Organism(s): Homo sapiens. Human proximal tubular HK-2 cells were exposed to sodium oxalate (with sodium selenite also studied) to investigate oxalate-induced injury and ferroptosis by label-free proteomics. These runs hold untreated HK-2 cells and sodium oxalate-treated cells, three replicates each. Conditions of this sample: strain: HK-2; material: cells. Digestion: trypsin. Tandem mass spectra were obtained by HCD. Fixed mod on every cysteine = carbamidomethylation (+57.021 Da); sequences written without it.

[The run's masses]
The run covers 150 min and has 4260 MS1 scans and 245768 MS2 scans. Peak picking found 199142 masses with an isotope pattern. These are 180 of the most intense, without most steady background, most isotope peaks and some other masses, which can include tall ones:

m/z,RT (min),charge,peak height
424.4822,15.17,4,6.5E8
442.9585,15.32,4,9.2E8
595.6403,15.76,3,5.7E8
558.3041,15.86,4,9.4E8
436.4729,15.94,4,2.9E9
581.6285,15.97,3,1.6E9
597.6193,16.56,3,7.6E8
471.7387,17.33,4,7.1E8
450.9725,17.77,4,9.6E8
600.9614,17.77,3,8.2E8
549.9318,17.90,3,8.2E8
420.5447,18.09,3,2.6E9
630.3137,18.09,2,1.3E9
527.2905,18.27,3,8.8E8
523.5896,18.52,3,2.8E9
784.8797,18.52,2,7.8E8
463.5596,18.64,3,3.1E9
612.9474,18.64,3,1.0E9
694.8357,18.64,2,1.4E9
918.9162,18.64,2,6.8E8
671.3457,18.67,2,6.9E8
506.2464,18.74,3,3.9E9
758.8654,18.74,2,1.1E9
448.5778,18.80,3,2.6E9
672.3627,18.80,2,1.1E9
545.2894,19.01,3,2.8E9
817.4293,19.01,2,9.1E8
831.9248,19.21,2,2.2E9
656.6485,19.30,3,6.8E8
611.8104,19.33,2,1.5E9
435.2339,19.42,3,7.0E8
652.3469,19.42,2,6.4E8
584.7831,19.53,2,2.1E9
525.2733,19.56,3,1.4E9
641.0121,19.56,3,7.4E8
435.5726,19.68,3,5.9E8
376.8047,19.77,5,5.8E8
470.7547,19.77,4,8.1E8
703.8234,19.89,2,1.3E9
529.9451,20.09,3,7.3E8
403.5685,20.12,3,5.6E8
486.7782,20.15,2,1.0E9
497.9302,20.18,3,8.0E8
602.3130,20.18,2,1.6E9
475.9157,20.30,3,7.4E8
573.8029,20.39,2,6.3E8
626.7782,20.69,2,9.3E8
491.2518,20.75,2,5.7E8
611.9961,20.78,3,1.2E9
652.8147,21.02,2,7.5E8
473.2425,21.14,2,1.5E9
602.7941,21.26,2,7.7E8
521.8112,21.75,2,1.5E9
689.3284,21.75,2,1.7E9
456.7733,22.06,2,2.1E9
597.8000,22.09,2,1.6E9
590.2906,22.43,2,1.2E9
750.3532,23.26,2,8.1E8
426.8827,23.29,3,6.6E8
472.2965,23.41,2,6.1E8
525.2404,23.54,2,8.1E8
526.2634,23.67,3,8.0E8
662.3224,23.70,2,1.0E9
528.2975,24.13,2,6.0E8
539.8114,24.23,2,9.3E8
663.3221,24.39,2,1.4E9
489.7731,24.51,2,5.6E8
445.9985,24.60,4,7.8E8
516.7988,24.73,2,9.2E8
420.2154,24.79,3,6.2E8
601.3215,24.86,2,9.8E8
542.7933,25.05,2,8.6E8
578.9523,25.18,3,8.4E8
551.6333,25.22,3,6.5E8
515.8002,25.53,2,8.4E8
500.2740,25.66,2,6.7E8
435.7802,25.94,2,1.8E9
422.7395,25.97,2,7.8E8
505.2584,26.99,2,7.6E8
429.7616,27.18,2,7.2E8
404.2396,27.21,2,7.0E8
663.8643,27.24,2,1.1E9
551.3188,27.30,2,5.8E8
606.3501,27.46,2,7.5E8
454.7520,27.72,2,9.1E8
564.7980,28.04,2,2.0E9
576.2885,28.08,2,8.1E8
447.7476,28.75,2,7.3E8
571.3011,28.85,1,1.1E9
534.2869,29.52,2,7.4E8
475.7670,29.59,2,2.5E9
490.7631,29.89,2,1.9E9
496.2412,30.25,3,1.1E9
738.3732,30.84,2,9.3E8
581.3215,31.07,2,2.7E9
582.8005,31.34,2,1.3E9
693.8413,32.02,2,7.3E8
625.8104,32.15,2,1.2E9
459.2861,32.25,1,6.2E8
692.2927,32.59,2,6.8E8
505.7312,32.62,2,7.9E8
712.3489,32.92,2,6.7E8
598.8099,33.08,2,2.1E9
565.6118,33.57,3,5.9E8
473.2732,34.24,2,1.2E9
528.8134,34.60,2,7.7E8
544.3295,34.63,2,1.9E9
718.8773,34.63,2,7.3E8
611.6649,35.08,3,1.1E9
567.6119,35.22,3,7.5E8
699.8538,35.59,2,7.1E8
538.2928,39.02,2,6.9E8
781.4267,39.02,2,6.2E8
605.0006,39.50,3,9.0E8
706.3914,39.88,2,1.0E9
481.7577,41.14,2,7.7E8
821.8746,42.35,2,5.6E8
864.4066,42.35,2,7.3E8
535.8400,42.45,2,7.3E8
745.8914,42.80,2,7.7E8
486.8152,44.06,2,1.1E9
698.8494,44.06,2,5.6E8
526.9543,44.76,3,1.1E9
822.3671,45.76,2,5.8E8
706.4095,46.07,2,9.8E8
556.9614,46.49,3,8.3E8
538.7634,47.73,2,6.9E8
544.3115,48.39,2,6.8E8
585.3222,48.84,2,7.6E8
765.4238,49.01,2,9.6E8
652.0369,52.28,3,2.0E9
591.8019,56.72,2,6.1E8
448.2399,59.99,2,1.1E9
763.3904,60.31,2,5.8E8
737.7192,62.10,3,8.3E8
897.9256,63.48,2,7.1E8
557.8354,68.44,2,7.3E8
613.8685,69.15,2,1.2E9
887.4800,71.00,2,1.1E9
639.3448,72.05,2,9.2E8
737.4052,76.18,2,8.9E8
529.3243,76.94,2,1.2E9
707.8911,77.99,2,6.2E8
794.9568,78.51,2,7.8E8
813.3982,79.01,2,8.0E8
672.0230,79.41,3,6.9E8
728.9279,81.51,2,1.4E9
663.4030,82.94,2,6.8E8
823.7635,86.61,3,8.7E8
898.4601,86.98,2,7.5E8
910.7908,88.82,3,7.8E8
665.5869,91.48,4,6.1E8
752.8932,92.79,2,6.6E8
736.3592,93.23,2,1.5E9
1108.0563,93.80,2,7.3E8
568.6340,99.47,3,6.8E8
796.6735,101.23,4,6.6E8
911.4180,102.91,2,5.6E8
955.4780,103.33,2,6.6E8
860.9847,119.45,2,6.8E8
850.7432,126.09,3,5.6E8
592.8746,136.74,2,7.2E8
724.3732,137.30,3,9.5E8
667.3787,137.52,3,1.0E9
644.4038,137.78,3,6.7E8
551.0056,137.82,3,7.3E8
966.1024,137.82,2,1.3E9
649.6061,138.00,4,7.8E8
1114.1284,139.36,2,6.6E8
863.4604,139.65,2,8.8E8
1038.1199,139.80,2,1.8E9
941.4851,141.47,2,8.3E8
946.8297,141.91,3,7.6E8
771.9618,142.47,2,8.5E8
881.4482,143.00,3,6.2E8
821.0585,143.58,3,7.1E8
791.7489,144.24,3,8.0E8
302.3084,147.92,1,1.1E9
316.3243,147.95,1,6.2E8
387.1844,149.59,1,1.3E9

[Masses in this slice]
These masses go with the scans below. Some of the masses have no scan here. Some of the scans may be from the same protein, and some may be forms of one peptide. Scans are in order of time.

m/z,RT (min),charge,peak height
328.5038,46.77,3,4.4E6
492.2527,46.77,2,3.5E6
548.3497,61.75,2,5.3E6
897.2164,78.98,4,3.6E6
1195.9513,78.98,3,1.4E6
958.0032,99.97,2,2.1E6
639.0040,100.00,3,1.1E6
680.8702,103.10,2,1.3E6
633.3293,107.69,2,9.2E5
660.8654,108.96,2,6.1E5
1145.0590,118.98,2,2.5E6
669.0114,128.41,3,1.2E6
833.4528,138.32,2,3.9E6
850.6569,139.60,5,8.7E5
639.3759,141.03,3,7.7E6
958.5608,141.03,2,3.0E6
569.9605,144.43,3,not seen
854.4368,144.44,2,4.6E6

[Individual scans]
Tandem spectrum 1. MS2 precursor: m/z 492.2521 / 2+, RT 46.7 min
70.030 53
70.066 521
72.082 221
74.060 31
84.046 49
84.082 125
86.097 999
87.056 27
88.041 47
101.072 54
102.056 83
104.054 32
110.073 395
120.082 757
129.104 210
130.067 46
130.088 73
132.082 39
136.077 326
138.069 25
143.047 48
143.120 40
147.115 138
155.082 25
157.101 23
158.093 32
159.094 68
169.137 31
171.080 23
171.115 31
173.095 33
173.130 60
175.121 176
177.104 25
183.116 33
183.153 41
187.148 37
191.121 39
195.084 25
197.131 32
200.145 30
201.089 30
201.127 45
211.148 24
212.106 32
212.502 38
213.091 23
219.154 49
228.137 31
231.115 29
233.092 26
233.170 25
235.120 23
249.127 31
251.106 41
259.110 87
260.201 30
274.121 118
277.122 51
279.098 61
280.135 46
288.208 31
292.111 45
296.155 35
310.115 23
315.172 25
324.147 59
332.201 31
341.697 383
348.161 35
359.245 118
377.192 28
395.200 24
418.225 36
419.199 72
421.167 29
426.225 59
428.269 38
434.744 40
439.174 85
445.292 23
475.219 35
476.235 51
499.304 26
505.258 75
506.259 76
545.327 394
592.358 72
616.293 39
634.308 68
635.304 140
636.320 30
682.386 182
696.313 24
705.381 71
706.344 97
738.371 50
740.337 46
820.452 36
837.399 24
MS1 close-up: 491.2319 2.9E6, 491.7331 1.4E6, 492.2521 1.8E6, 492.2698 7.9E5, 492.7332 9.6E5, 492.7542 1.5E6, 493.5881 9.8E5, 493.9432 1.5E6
Matched peaks:
  86.10 immonium L/I
  110.07 immonium H
  545.33 y4
  341.70 y5^2
  682.39 y5
  175.12 y1
  274.12 a2
  359.25 y3
  439.17 b3
  159.09 immonium W
  426.23 y6-NH3^2
  88.04 a1
  158.09 y1-NH3
  288.21 y2
  421.17 b3-H2O
Putative peptide: DWHWALR, 98%
Source protein: Protein spinster homolog 1 (SPNS1, Q9H2V7) (or a close relative)

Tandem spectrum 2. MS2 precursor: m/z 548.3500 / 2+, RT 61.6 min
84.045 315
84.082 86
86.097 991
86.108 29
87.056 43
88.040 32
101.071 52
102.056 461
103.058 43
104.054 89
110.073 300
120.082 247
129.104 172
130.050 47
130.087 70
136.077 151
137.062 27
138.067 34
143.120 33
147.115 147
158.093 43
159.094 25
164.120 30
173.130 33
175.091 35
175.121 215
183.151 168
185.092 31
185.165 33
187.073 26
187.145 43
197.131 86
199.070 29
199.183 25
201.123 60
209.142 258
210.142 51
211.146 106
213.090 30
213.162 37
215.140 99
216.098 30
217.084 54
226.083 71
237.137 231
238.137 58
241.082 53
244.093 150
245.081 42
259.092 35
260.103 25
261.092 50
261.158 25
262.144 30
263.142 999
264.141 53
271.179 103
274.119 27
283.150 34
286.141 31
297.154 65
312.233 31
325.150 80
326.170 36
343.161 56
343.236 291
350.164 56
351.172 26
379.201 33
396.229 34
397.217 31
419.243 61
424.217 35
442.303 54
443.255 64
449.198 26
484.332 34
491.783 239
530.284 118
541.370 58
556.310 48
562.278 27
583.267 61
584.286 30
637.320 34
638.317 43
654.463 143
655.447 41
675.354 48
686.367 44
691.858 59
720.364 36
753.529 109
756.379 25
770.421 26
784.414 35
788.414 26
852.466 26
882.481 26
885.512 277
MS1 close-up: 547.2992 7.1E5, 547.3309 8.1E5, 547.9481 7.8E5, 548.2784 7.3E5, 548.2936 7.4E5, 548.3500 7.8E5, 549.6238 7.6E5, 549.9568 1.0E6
Matched peaks:
  86.10 immonium L/I
  102.06 a1
  84.05 immonium E-H2O
  343.24 y3
  129.10 y1-H2O
  244.09 b2
  147.12 y1
  654.46 y6
  753.53 y7
  84.08 immonium K-NH3
  325.15 b3-H2O
  226.08 b2-H2O
  130.09 y1-NH3
  541.37 y5
  343.16 b3
  442.30 y4
  87.06 immonium N
  103.06 a1 iso1
  424.22 b4-H2O
  216.10 a2
Putative peptide: ENVVLVVPVK, 99%
Source protein: Xaa-Pro aminopeptidase 1 (XPNPEP1, Q9NQW7)

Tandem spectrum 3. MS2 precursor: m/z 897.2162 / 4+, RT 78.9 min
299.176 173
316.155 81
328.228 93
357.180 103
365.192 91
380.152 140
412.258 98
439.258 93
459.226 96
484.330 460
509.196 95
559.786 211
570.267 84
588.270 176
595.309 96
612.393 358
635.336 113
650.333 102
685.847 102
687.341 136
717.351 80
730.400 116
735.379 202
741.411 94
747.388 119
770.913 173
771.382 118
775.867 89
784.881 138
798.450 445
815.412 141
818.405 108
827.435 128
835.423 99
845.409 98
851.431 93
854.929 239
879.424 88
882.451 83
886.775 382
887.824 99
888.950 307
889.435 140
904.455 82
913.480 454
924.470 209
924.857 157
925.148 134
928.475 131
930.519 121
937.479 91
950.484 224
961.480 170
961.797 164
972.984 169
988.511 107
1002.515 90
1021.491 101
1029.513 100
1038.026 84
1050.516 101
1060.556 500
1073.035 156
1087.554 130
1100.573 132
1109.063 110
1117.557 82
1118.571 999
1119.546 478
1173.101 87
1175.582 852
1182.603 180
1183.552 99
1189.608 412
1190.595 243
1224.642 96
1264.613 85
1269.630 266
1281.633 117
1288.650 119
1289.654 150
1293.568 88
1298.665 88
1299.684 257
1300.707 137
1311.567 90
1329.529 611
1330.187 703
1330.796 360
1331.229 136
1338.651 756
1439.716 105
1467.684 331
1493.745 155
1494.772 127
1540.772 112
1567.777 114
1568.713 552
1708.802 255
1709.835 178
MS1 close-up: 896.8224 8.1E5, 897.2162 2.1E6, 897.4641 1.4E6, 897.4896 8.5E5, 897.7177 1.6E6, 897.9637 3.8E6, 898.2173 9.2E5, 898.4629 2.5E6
Matched peaks:
  1118.57 y10
  1189.61 y11
  886.78 y25^3
  1708.80 y16
  1190.60 b24-NH3^2
  854.93 y16^2
  559.79 y10^2
  924.47 y26^3
  588.27 b7
  972.98 y18^2
  1073.04 y20^2
  1289.65 y12 iso1
  687.34 b8
  928.48 b10
  1288.65 y12
  818.41 y7-NH3
  1021.49 y9
  1029.51 y19^2
  835.42 y7
  412.26 internal-AVQL
  595.31 y11^2
  365.19 y3
  1173.10 y22^2
  904.46 y17^2
  316.16 b3
  717.35 y6-NH3
Putative peptide: LDSSGGAVQLPDTSISIHVPEGHVAPGETQQISMK, 99%
Source protein: SH3 domain-binding protein 4 (SH3BP4, Q9P0V3)

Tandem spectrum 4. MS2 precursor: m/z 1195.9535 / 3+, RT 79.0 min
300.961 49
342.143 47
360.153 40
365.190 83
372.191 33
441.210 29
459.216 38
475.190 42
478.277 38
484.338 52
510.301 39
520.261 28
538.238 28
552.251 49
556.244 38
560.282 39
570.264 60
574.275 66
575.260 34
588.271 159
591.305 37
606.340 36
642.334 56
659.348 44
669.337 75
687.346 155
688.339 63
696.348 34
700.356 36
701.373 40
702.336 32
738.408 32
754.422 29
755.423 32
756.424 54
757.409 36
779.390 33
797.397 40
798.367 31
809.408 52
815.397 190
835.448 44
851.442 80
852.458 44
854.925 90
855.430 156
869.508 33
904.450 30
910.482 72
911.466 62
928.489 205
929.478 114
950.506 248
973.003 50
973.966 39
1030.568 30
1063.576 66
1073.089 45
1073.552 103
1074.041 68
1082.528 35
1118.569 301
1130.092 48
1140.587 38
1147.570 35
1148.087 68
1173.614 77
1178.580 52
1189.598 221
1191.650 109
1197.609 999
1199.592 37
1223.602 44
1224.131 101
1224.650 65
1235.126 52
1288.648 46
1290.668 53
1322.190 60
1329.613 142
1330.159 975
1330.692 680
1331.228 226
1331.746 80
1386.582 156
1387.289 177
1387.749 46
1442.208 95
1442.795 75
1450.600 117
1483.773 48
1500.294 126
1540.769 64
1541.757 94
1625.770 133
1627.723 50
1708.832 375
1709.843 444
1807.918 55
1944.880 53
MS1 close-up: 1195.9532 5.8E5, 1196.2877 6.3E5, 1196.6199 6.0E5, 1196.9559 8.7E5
Same neutral mass as scan 3, in a different charge state and at about the same time. Shared peaks include scan 3's y3, y10, y11, y12, y16, y16^2, y17^2 and y18^2.
Matched peaks:
  1709.84 y16 iso1
  1708.83 y16
  1118.57 y10
  1189.60 y11
  928.49 b10
  815.40 b9
  588.27 b7
  855.43 y16^2 iso1
  687.35 b8
  854.93 y16^2
  365.19 y3
  669.34 b8-H2O
  910.48 b10-H2O
  911.47 b10-NH3
  570.26 b7-H2O
  1807.92 y17
  973.00 y18^2
  1288.65 y12
  1223.60 y23^2
  835.45 y7
  797.40 y15-H2O^2
  478.28 y4
  1140.59 b23-H2O^2
  606.34 y5
  798.37 b9-NH3
  904.45 y17^2
Putative peptide: LDSSGGAVQLPDTSISIHVPEGHVAPGETQQISMK, 90%
Source protein: SH3 domain-binding protein 4 (SH3BP4, Q9P0V3)

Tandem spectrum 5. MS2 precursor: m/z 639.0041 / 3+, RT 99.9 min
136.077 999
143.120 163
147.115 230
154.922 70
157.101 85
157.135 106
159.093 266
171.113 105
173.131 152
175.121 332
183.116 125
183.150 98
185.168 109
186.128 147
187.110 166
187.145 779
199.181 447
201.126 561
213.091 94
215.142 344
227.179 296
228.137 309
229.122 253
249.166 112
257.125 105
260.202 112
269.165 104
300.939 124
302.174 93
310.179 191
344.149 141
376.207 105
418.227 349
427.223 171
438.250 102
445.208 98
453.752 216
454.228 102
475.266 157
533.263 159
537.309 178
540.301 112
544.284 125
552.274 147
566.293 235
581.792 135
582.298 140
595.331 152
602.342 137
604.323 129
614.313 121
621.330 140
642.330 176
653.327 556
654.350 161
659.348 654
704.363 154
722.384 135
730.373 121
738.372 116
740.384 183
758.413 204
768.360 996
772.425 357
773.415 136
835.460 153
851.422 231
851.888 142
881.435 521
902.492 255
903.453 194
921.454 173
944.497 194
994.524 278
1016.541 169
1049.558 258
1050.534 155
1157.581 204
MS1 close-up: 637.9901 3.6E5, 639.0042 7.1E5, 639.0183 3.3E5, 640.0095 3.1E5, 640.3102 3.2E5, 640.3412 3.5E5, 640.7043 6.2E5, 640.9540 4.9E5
Matched peaks:
  136.08 immonium Y
  768.36 y7
  187.15 a2
  653.33 y6
  881.44 y8
  215.14 b2
  994.52 y9
  566.29 y5
  147.12 y1
  1157.58 y10
  903.45 b8-H2O
  310.18 y2
  740.38 b7-H2O
  921.45 b8
  1016.54 b9-H2O
  344.15 internal-DEV
  257.13 internal-GAQ
  302.17 b3
Putative peptide: TLSLDEVYLIDSGAQYK, 99%
Source protein: Xaa-Pro aminopeptidase 1 (XPNPEP1, Q9NQW7)

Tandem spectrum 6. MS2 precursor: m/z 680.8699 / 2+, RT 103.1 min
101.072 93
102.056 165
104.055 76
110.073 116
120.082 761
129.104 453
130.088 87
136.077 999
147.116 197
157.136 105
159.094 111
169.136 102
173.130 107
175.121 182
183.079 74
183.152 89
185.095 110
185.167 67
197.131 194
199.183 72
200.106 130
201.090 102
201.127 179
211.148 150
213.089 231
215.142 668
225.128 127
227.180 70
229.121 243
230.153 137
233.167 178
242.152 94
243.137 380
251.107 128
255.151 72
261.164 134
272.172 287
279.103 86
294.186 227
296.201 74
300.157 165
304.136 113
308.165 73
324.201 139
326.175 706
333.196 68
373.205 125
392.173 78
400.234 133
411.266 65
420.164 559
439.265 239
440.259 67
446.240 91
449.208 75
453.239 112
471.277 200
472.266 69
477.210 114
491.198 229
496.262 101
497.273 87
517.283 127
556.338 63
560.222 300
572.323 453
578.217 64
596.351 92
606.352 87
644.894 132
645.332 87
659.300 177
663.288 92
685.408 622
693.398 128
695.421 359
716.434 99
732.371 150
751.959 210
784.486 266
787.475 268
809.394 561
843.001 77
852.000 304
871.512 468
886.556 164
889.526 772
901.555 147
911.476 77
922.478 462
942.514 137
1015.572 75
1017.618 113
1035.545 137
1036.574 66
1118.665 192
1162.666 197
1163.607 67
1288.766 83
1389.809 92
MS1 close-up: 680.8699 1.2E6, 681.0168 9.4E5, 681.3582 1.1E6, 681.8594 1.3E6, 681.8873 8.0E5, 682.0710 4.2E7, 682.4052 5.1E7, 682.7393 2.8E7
Matched peaks:
  136.08 immonium Y
  326.18 b3
  809.39 y6
  922.48 y7
  129.10 y1-H2O
  439.27 b4
  213.09 b2
  147.12 y1
  159.09 immonium W
  185.10 a2
  496.26 y3
  130.09 y1-NH3
  308.17 b3-H2O
  333.20 y2
  411.27 a4
Putative peptide: DPLIIPTDYWK, 99%
Source protein: Xaa-Pro aminopeptidase 1 (XPNPEP1, Q9NQW7)

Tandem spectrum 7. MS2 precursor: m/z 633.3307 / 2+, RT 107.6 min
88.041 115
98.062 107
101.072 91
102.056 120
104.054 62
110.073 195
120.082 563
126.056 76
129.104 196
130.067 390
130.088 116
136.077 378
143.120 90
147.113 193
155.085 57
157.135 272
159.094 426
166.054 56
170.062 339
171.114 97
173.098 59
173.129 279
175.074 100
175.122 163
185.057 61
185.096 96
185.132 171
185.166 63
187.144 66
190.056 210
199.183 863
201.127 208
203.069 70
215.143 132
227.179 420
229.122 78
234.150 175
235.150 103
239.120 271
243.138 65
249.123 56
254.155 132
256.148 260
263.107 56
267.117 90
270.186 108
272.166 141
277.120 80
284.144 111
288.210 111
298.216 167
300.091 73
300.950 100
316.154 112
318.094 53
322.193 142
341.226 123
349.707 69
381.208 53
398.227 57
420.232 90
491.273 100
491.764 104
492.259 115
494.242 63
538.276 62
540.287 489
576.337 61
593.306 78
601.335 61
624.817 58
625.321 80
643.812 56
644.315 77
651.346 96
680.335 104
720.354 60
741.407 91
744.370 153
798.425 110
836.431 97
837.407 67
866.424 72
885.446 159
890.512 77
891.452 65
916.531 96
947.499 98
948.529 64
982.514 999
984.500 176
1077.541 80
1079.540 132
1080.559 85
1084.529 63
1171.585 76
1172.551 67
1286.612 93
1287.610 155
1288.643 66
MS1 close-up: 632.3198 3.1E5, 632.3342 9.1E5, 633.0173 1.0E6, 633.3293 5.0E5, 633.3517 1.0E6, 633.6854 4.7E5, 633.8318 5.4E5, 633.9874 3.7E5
Matched peaks:
  982.51 y8
  120.08 immonium F
  540.29 y9^2
  159.09 immonium W
  256.15 a2
  175.12 y1
  885.45 y7
  322.19 y2
  1079.54 y9
  102.06 immonium E
  284.14 b2
  798.43 y6
  491.76 y8^2
  651.35 y5
  625.32 p-NH3^2 iso1
  538.28 y4
  624.82 p-NH3^2
Putative peptide: WPPSFLSEFR, 99%
Source protein: Protein spinster homolog 1 (SPNS1, Q9H2V7)

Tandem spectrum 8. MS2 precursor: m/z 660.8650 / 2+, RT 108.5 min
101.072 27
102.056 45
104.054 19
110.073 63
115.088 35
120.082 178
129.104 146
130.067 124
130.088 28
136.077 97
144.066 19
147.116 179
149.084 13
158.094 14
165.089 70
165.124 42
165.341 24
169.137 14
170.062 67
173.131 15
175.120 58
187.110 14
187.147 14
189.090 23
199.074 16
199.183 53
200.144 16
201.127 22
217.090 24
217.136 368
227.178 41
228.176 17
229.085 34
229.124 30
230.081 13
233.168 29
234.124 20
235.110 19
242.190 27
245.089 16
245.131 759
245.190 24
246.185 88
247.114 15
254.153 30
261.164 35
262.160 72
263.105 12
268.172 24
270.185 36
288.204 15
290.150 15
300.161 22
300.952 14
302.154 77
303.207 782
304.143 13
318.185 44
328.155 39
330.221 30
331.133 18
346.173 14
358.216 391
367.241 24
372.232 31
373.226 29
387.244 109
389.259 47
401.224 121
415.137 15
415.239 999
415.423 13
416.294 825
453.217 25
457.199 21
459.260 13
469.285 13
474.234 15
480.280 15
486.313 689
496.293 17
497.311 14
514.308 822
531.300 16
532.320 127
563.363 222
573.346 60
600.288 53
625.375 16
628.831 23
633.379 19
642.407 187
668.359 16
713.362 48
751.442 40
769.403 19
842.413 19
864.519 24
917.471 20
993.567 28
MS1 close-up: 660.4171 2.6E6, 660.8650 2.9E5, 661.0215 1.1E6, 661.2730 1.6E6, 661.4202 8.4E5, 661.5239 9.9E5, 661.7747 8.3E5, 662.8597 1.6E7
Matched peaks:
  147.12 y1
  129.10 y1-H2O
  136.08 immonium Y
  246.19 y2
  102.06 immonium E
  751.44 y7
  328.16 b3
  229.09 b2
  993.57 y9
  130.09 y1-NH3
  864.52 y8
  300.16 a3
  457.20 b4
  480.28 y4
Putative peptide: [Acetyl]-GEVEISALAYVK, 90%
Source protein: ER membrane protein complex subunit 9 (EMC9, Q9Y3B6)

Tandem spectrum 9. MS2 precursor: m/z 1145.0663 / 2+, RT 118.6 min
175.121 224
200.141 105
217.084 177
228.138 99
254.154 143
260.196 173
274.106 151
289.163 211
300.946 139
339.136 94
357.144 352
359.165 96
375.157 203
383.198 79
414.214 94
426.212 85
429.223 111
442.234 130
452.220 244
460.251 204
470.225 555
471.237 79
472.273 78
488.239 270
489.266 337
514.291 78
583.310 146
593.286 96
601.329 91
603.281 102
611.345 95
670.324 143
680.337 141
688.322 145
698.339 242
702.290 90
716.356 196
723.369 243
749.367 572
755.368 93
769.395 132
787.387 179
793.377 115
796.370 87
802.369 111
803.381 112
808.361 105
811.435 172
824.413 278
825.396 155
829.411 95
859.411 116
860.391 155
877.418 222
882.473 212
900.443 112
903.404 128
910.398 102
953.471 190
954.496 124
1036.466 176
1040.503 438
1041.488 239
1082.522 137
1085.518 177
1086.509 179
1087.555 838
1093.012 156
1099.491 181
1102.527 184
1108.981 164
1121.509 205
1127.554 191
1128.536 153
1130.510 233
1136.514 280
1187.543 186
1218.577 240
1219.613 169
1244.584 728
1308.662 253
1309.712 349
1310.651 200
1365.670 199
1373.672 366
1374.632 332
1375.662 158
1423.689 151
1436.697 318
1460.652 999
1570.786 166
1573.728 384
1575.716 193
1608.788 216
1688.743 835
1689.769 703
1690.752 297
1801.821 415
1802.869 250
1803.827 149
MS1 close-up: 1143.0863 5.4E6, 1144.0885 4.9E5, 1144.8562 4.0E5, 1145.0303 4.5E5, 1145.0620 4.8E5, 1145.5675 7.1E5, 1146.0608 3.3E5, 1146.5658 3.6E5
Matched peaks:
  1460.65 y13
  1688.74 y15
  1244.58 y11
  470.23 b5-H2O
  1040.50 y9
  1801.82 y16
  1573.73 y14
  357.14 b4-H2O
  489.27 y4
  1136.51 p-NH3^2
  824.41 y7
  488.24 b5
  723.37 y6
  698.34 b7-H2O
  375.16 b4
  716.36 b7
  953.47 y8
  1187.54 y10
  1102.53 b11
  787.39 y14^2
  217.08 b2
  260.20 y2
  811.44 b8-H2O
  1093.01 y20-NH3^2
  274.11 b3
  583.31 b6-H2O
  601.33 b6
Putative peptide: SEGTLIDLSEGFSETSFNDIK, 90%
Source protein: SH3 domain-binding protein 4 (SH3BP4, Q9P0V3)

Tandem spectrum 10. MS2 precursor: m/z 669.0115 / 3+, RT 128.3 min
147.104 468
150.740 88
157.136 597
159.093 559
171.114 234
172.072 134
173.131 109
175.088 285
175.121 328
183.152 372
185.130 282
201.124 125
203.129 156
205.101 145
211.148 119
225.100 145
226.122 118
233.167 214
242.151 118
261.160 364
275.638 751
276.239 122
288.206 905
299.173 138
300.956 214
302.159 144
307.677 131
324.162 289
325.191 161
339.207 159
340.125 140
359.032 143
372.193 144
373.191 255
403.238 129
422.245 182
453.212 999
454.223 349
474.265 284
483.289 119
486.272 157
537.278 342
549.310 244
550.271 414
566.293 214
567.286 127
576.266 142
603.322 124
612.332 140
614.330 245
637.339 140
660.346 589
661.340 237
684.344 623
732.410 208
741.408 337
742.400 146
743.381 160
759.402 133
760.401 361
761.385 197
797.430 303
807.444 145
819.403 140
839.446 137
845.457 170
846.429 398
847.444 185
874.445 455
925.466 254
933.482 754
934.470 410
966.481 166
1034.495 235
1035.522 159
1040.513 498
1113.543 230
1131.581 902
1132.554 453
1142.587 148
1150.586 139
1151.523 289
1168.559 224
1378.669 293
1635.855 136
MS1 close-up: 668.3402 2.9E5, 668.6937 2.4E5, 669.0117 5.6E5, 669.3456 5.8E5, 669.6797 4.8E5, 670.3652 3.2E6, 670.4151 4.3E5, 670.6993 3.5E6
Matched peaks:
  453.21 b4
  288.21 y2
  1131.58 y9
  275.64 b5^2
  660.35 y5
  159.09 immonium W
  874.45 b8
  550.27 b5
  934.47 y16^2
  846.43 y6
  760.40 b7
  175.12 y1
  324.16 b6^2
  474.27 y4
  925.47 y16-H2O^2
  1034.50 y8
  1113.54 y9-H2O
  566.29 y9^2
  732.41 a7
  325.19 internal-PLN
  742.40 b7-H2O
  225.10 b2
  340.13 b3
Putative peptide: HSDLPPLNPTSWWADLR, 99%
Source protein: Protein spinster homolog 1 (SPNS1, Q9H2V7)

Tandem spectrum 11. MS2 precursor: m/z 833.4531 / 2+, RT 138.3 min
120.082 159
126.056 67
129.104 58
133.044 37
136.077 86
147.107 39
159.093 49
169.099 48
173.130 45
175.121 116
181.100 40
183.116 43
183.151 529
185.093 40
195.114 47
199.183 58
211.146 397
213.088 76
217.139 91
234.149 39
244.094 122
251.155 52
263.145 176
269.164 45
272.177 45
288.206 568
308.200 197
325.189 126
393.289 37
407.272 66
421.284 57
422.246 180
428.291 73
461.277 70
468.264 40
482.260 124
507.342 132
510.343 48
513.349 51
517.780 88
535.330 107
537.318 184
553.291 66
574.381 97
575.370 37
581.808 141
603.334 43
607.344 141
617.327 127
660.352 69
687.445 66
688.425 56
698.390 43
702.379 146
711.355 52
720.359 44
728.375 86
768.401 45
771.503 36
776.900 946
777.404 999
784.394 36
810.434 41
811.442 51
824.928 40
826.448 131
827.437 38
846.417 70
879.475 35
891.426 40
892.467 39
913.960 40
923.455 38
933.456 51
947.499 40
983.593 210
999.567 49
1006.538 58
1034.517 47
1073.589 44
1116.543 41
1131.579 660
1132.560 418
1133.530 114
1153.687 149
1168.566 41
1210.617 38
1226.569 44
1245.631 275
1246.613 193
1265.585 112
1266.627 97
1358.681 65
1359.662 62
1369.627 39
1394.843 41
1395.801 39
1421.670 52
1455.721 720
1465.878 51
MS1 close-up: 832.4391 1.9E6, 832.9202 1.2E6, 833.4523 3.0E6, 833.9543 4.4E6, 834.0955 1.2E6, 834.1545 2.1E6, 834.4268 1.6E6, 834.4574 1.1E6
Relative to scan 10, this peptide measures about 339.12 Da lighter. The peaks in common include that scan's y1, y2, y5, y6, y8 and y9. Moved by the same mass: scan 10's b5 to 211.15 (b2 here), b7 to 421.28 (b4 here), b8 to 535.33 (b5 here).
Matched peaks:
  777.40 y13^2 iso1
  776.90 y13^2
  1455.72 y12
  1131.58 y9
  288.21 y2
  183.15 a2
  211.15 b2
  1245.63 b11-H2O
  308.20 b3
  1246.61 b11-NH3
  422.25 internal-PPLN
  325.19 internal-PLN
  175.12 y1
  535.33 b5
  728.38 y12^2
  846.42 y6
  660.35 y5
  1358.68 y11
  1006.54 b9
  421.28 b4
  933.46 y7
  159.09 immonium W
  195.11 internal-PP
  1034.52 y8
  768.40 y13-NH3^2
  824.93 p-NH3^2
  393.29 a4
Putative peptide: LPPLNPTSWWADLR, 99%
Source protein: Protein spinster homolog 1 (SPNS1, Q9H2V7)

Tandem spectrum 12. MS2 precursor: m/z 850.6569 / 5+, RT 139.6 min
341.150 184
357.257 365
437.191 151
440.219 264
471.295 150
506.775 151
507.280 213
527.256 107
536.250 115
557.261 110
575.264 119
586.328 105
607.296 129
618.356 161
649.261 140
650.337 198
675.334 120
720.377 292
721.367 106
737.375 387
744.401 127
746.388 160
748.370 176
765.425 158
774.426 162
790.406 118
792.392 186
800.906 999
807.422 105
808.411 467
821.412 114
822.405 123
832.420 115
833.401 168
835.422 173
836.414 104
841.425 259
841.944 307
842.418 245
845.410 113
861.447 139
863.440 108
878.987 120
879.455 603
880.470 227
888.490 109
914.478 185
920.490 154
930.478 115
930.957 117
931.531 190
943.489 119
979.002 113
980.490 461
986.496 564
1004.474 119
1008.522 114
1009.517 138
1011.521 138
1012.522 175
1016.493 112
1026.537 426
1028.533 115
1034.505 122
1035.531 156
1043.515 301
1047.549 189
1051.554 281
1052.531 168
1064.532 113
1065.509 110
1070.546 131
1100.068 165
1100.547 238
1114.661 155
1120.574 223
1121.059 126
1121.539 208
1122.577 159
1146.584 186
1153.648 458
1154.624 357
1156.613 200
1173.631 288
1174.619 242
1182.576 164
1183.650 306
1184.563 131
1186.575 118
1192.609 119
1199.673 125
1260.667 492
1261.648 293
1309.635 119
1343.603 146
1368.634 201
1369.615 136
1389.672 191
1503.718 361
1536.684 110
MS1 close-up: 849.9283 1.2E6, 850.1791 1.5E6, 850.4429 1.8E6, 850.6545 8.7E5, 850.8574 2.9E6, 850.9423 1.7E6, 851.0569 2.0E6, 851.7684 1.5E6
Matched peaks:
  986.50 y18^2
  1043.52 y19^2
  1156.61 y21^2
  1100.07 y20^2
  774.43 y7
  746.39 b14-H2O^2
  1034.51 y19-H2O^2
  1004.47 y9
  790.41 b7-NH3
  821.41 y15-H2O^2
  586.33 y5-H2O
  807.42 b7
Putative peptide: LNLIHSEISNLAGFEVEAIINPTNADIDLKDDLGNTLEK, 60%
Source protein: Isoform 2 of Core histone macro-H2A.1 (MACROH2A1, O75367-1), if the peptide is right

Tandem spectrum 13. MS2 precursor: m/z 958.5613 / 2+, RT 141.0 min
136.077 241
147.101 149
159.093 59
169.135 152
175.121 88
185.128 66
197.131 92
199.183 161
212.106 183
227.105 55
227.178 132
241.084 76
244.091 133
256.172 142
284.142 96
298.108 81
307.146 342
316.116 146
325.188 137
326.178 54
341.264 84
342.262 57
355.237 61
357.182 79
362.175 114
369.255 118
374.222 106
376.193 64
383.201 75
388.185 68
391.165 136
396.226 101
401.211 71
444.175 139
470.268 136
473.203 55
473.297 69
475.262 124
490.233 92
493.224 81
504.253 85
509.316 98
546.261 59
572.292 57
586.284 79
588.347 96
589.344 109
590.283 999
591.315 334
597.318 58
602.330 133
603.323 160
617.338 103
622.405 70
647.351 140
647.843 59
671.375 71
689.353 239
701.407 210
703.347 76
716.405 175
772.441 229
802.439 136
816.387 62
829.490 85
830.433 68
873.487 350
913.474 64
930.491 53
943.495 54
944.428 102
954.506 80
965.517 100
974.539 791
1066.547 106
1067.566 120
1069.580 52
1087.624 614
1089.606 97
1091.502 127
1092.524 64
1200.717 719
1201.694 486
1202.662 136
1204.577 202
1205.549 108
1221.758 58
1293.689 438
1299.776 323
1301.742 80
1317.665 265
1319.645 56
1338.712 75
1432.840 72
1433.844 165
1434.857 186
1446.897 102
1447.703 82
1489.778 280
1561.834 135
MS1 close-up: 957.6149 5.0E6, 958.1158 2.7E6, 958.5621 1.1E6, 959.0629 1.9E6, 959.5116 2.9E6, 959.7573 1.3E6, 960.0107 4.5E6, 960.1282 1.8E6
Matched peaks:
  974.54 y9
  1200.72 y11
  1087.62 y10
  873.49 y8
  1299.78 y12
  772.44 y7
  701.41 y6
  716.41 b6
  199.18 a2
  470.27 b4
  391.17 internal-QDF
  602.33 y5
  227.18 b2
  475.26 internal-DFVL
  362.18 internal-DFV
  589.34 a5
  374.22 y3
  617.34 b5
  490.23 internal-QDFV
  175.12 y1
  829.49 b7
  504.25 internal-IQDF
  357.18 internal-IQD
  401.21 internal-TAVE
  355.24 b3
Putative peptide: LIQDFVLLTTAVEVAQR, 99%
Source protein: SH3 domain-binding protein 4 (SH3BP4, Q9P0V3)

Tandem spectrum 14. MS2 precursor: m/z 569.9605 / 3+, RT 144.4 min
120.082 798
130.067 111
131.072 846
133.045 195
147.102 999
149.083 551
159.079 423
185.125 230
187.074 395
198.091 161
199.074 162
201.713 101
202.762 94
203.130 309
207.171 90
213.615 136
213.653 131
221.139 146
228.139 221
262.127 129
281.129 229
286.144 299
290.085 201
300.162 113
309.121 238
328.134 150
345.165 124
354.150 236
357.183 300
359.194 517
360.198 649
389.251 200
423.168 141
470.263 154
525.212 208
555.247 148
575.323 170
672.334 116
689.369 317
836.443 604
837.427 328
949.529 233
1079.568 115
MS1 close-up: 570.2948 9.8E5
Matched peaks:
  120.08 immonium F
  836.44 y6
  159.08 a2
  187.07 b2
  689.37 y5
  357.18 b4
  286.14 b3
  949.53 y7
  389.25 y3
  133.05 immonium C(cam)
  575.32 y4
  470.26 b5
  345.17 internal-ALC
Putative peptide: DAVALCELFNWLEK, 99%
Source protein: Xaa-Pro aminopeptidase 1 (XPNPEP1, Q9NQW7)

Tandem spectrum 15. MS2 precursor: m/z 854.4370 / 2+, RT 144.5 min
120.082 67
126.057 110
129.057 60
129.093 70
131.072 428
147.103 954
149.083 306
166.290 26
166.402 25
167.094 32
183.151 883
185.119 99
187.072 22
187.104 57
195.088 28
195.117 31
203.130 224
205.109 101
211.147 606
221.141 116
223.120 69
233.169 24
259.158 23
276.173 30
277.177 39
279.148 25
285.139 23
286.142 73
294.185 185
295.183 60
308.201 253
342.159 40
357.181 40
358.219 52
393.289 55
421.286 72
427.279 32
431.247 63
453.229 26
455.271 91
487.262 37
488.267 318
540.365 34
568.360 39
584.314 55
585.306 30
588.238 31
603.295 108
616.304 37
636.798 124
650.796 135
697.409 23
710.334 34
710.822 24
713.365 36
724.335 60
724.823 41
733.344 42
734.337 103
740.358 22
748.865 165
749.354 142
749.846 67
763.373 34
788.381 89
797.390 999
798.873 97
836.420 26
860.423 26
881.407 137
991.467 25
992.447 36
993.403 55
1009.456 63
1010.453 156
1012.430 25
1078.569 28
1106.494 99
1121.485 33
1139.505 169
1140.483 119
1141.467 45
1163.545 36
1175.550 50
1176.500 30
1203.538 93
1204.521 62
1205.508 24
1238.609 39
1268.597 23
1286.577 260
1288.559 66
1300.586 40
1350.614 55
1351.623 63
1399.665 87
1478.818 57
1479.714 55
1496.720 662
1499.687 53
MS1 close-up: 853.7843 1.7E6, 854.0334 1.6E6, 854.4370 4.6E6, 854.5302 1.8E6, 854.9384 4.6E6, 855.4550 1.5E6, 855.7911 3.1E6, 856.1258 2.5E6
Same neutral mass as scan 14, in a different charge state and at about the same time. Recurring here: scan 14's b2, b3 and b4.
Matched peaks:
  286.14 b3
  120.08 immonium F
  357.18 b4
  1238.61 y9
  1078.57 y8
  836.42 y6
  187.07 b2
Putative peptide: DAVALCELFNWLEK, 60%
Source protein: Xaa-Pro aminopeptidase 1 (XPNPEP1, Q9NQW7), if the peptide is right

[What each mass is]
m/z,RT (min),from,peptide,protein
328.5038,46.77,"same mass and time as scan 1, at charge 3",DWHWALR,SPNS1 (or a close relative)
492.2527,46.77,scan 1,DWHWALR,SPNS1 (or a close relative)
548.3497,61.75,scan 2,ENVVLVVPVK,XPNPEP1
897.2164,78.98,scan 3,LDSSGGAVQLPDTSISIHVPEGHVAPGETQQISMK,SH3BP4
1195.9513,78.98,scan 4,LDSSGGAVQLPDTSISIHVPEGHVAPGETQQISMK,SH3BP4
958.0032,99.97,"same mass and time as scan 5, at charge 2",TLSLDEVYLIDSGAQYK,XPNPEP1
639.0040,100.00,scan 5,TLSLDEVYLIDSGAQYK,XPNPEP1
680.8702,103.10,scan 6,DPLIIPTDYWK,XPNPEP1
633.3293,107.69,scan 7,WPPSFLSEFR,SPNS1
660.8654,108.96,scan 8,[Acetyl]-GEVEISALAYVK,EMC9
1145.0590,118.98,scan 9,SEGTLIDLSEGFSETSFNDIK,SH3BP4
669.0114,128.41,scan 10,HSDLPPLNPTSWWADLR,SPNS1
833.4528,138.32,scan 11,LPPLNPTSWWADLR,SPNS1
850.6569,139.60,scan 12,LNLIHSEISNLAGFEVEAIINPTNADIDLKDDLGNTLEK (uncertain),"MACROH2A1, if the peptide is right"
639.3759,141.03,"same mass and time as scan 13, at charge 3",LIQDFVLLTTAVEVAQR,SH3BP4
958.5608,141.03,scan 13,LIQDFVLLTTAVEVAQR,SH3BP4
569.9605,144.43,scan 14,DAVALCELFNWLEK,XPNPEP1
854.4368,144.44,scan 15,DAVALCELFNWLEK (uncertain),"XPNPEP1, if the peptide is right"

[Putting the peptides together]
- Scans 1, 7, 10 and 11: 4 peptides of Protein spinster homolog 1 (SPNS1, Q9H2V7). These scans cover residues 215-221, 249-265 and 449-458 of its 528 residues. 1 of the peptides could also come from a close relative.
- Scans 2, 5, 6 and 14: 4 peptides of Xaa-Pro aminopeptidase 1 (XPNPEP1, Q9NQW7). These scans cover residues 120-130, 337-350, 405-421 and 537-546 of its 623 residues. Scan 15 may belong here too.
- Scans 3, 4, 9 and 13: 3 peptides of SH3 domain-binding protein 4 (SH3BP4, Q9P0V3). These scans cover residues 19-39, 323-357 and 840-856 of its 963 residues.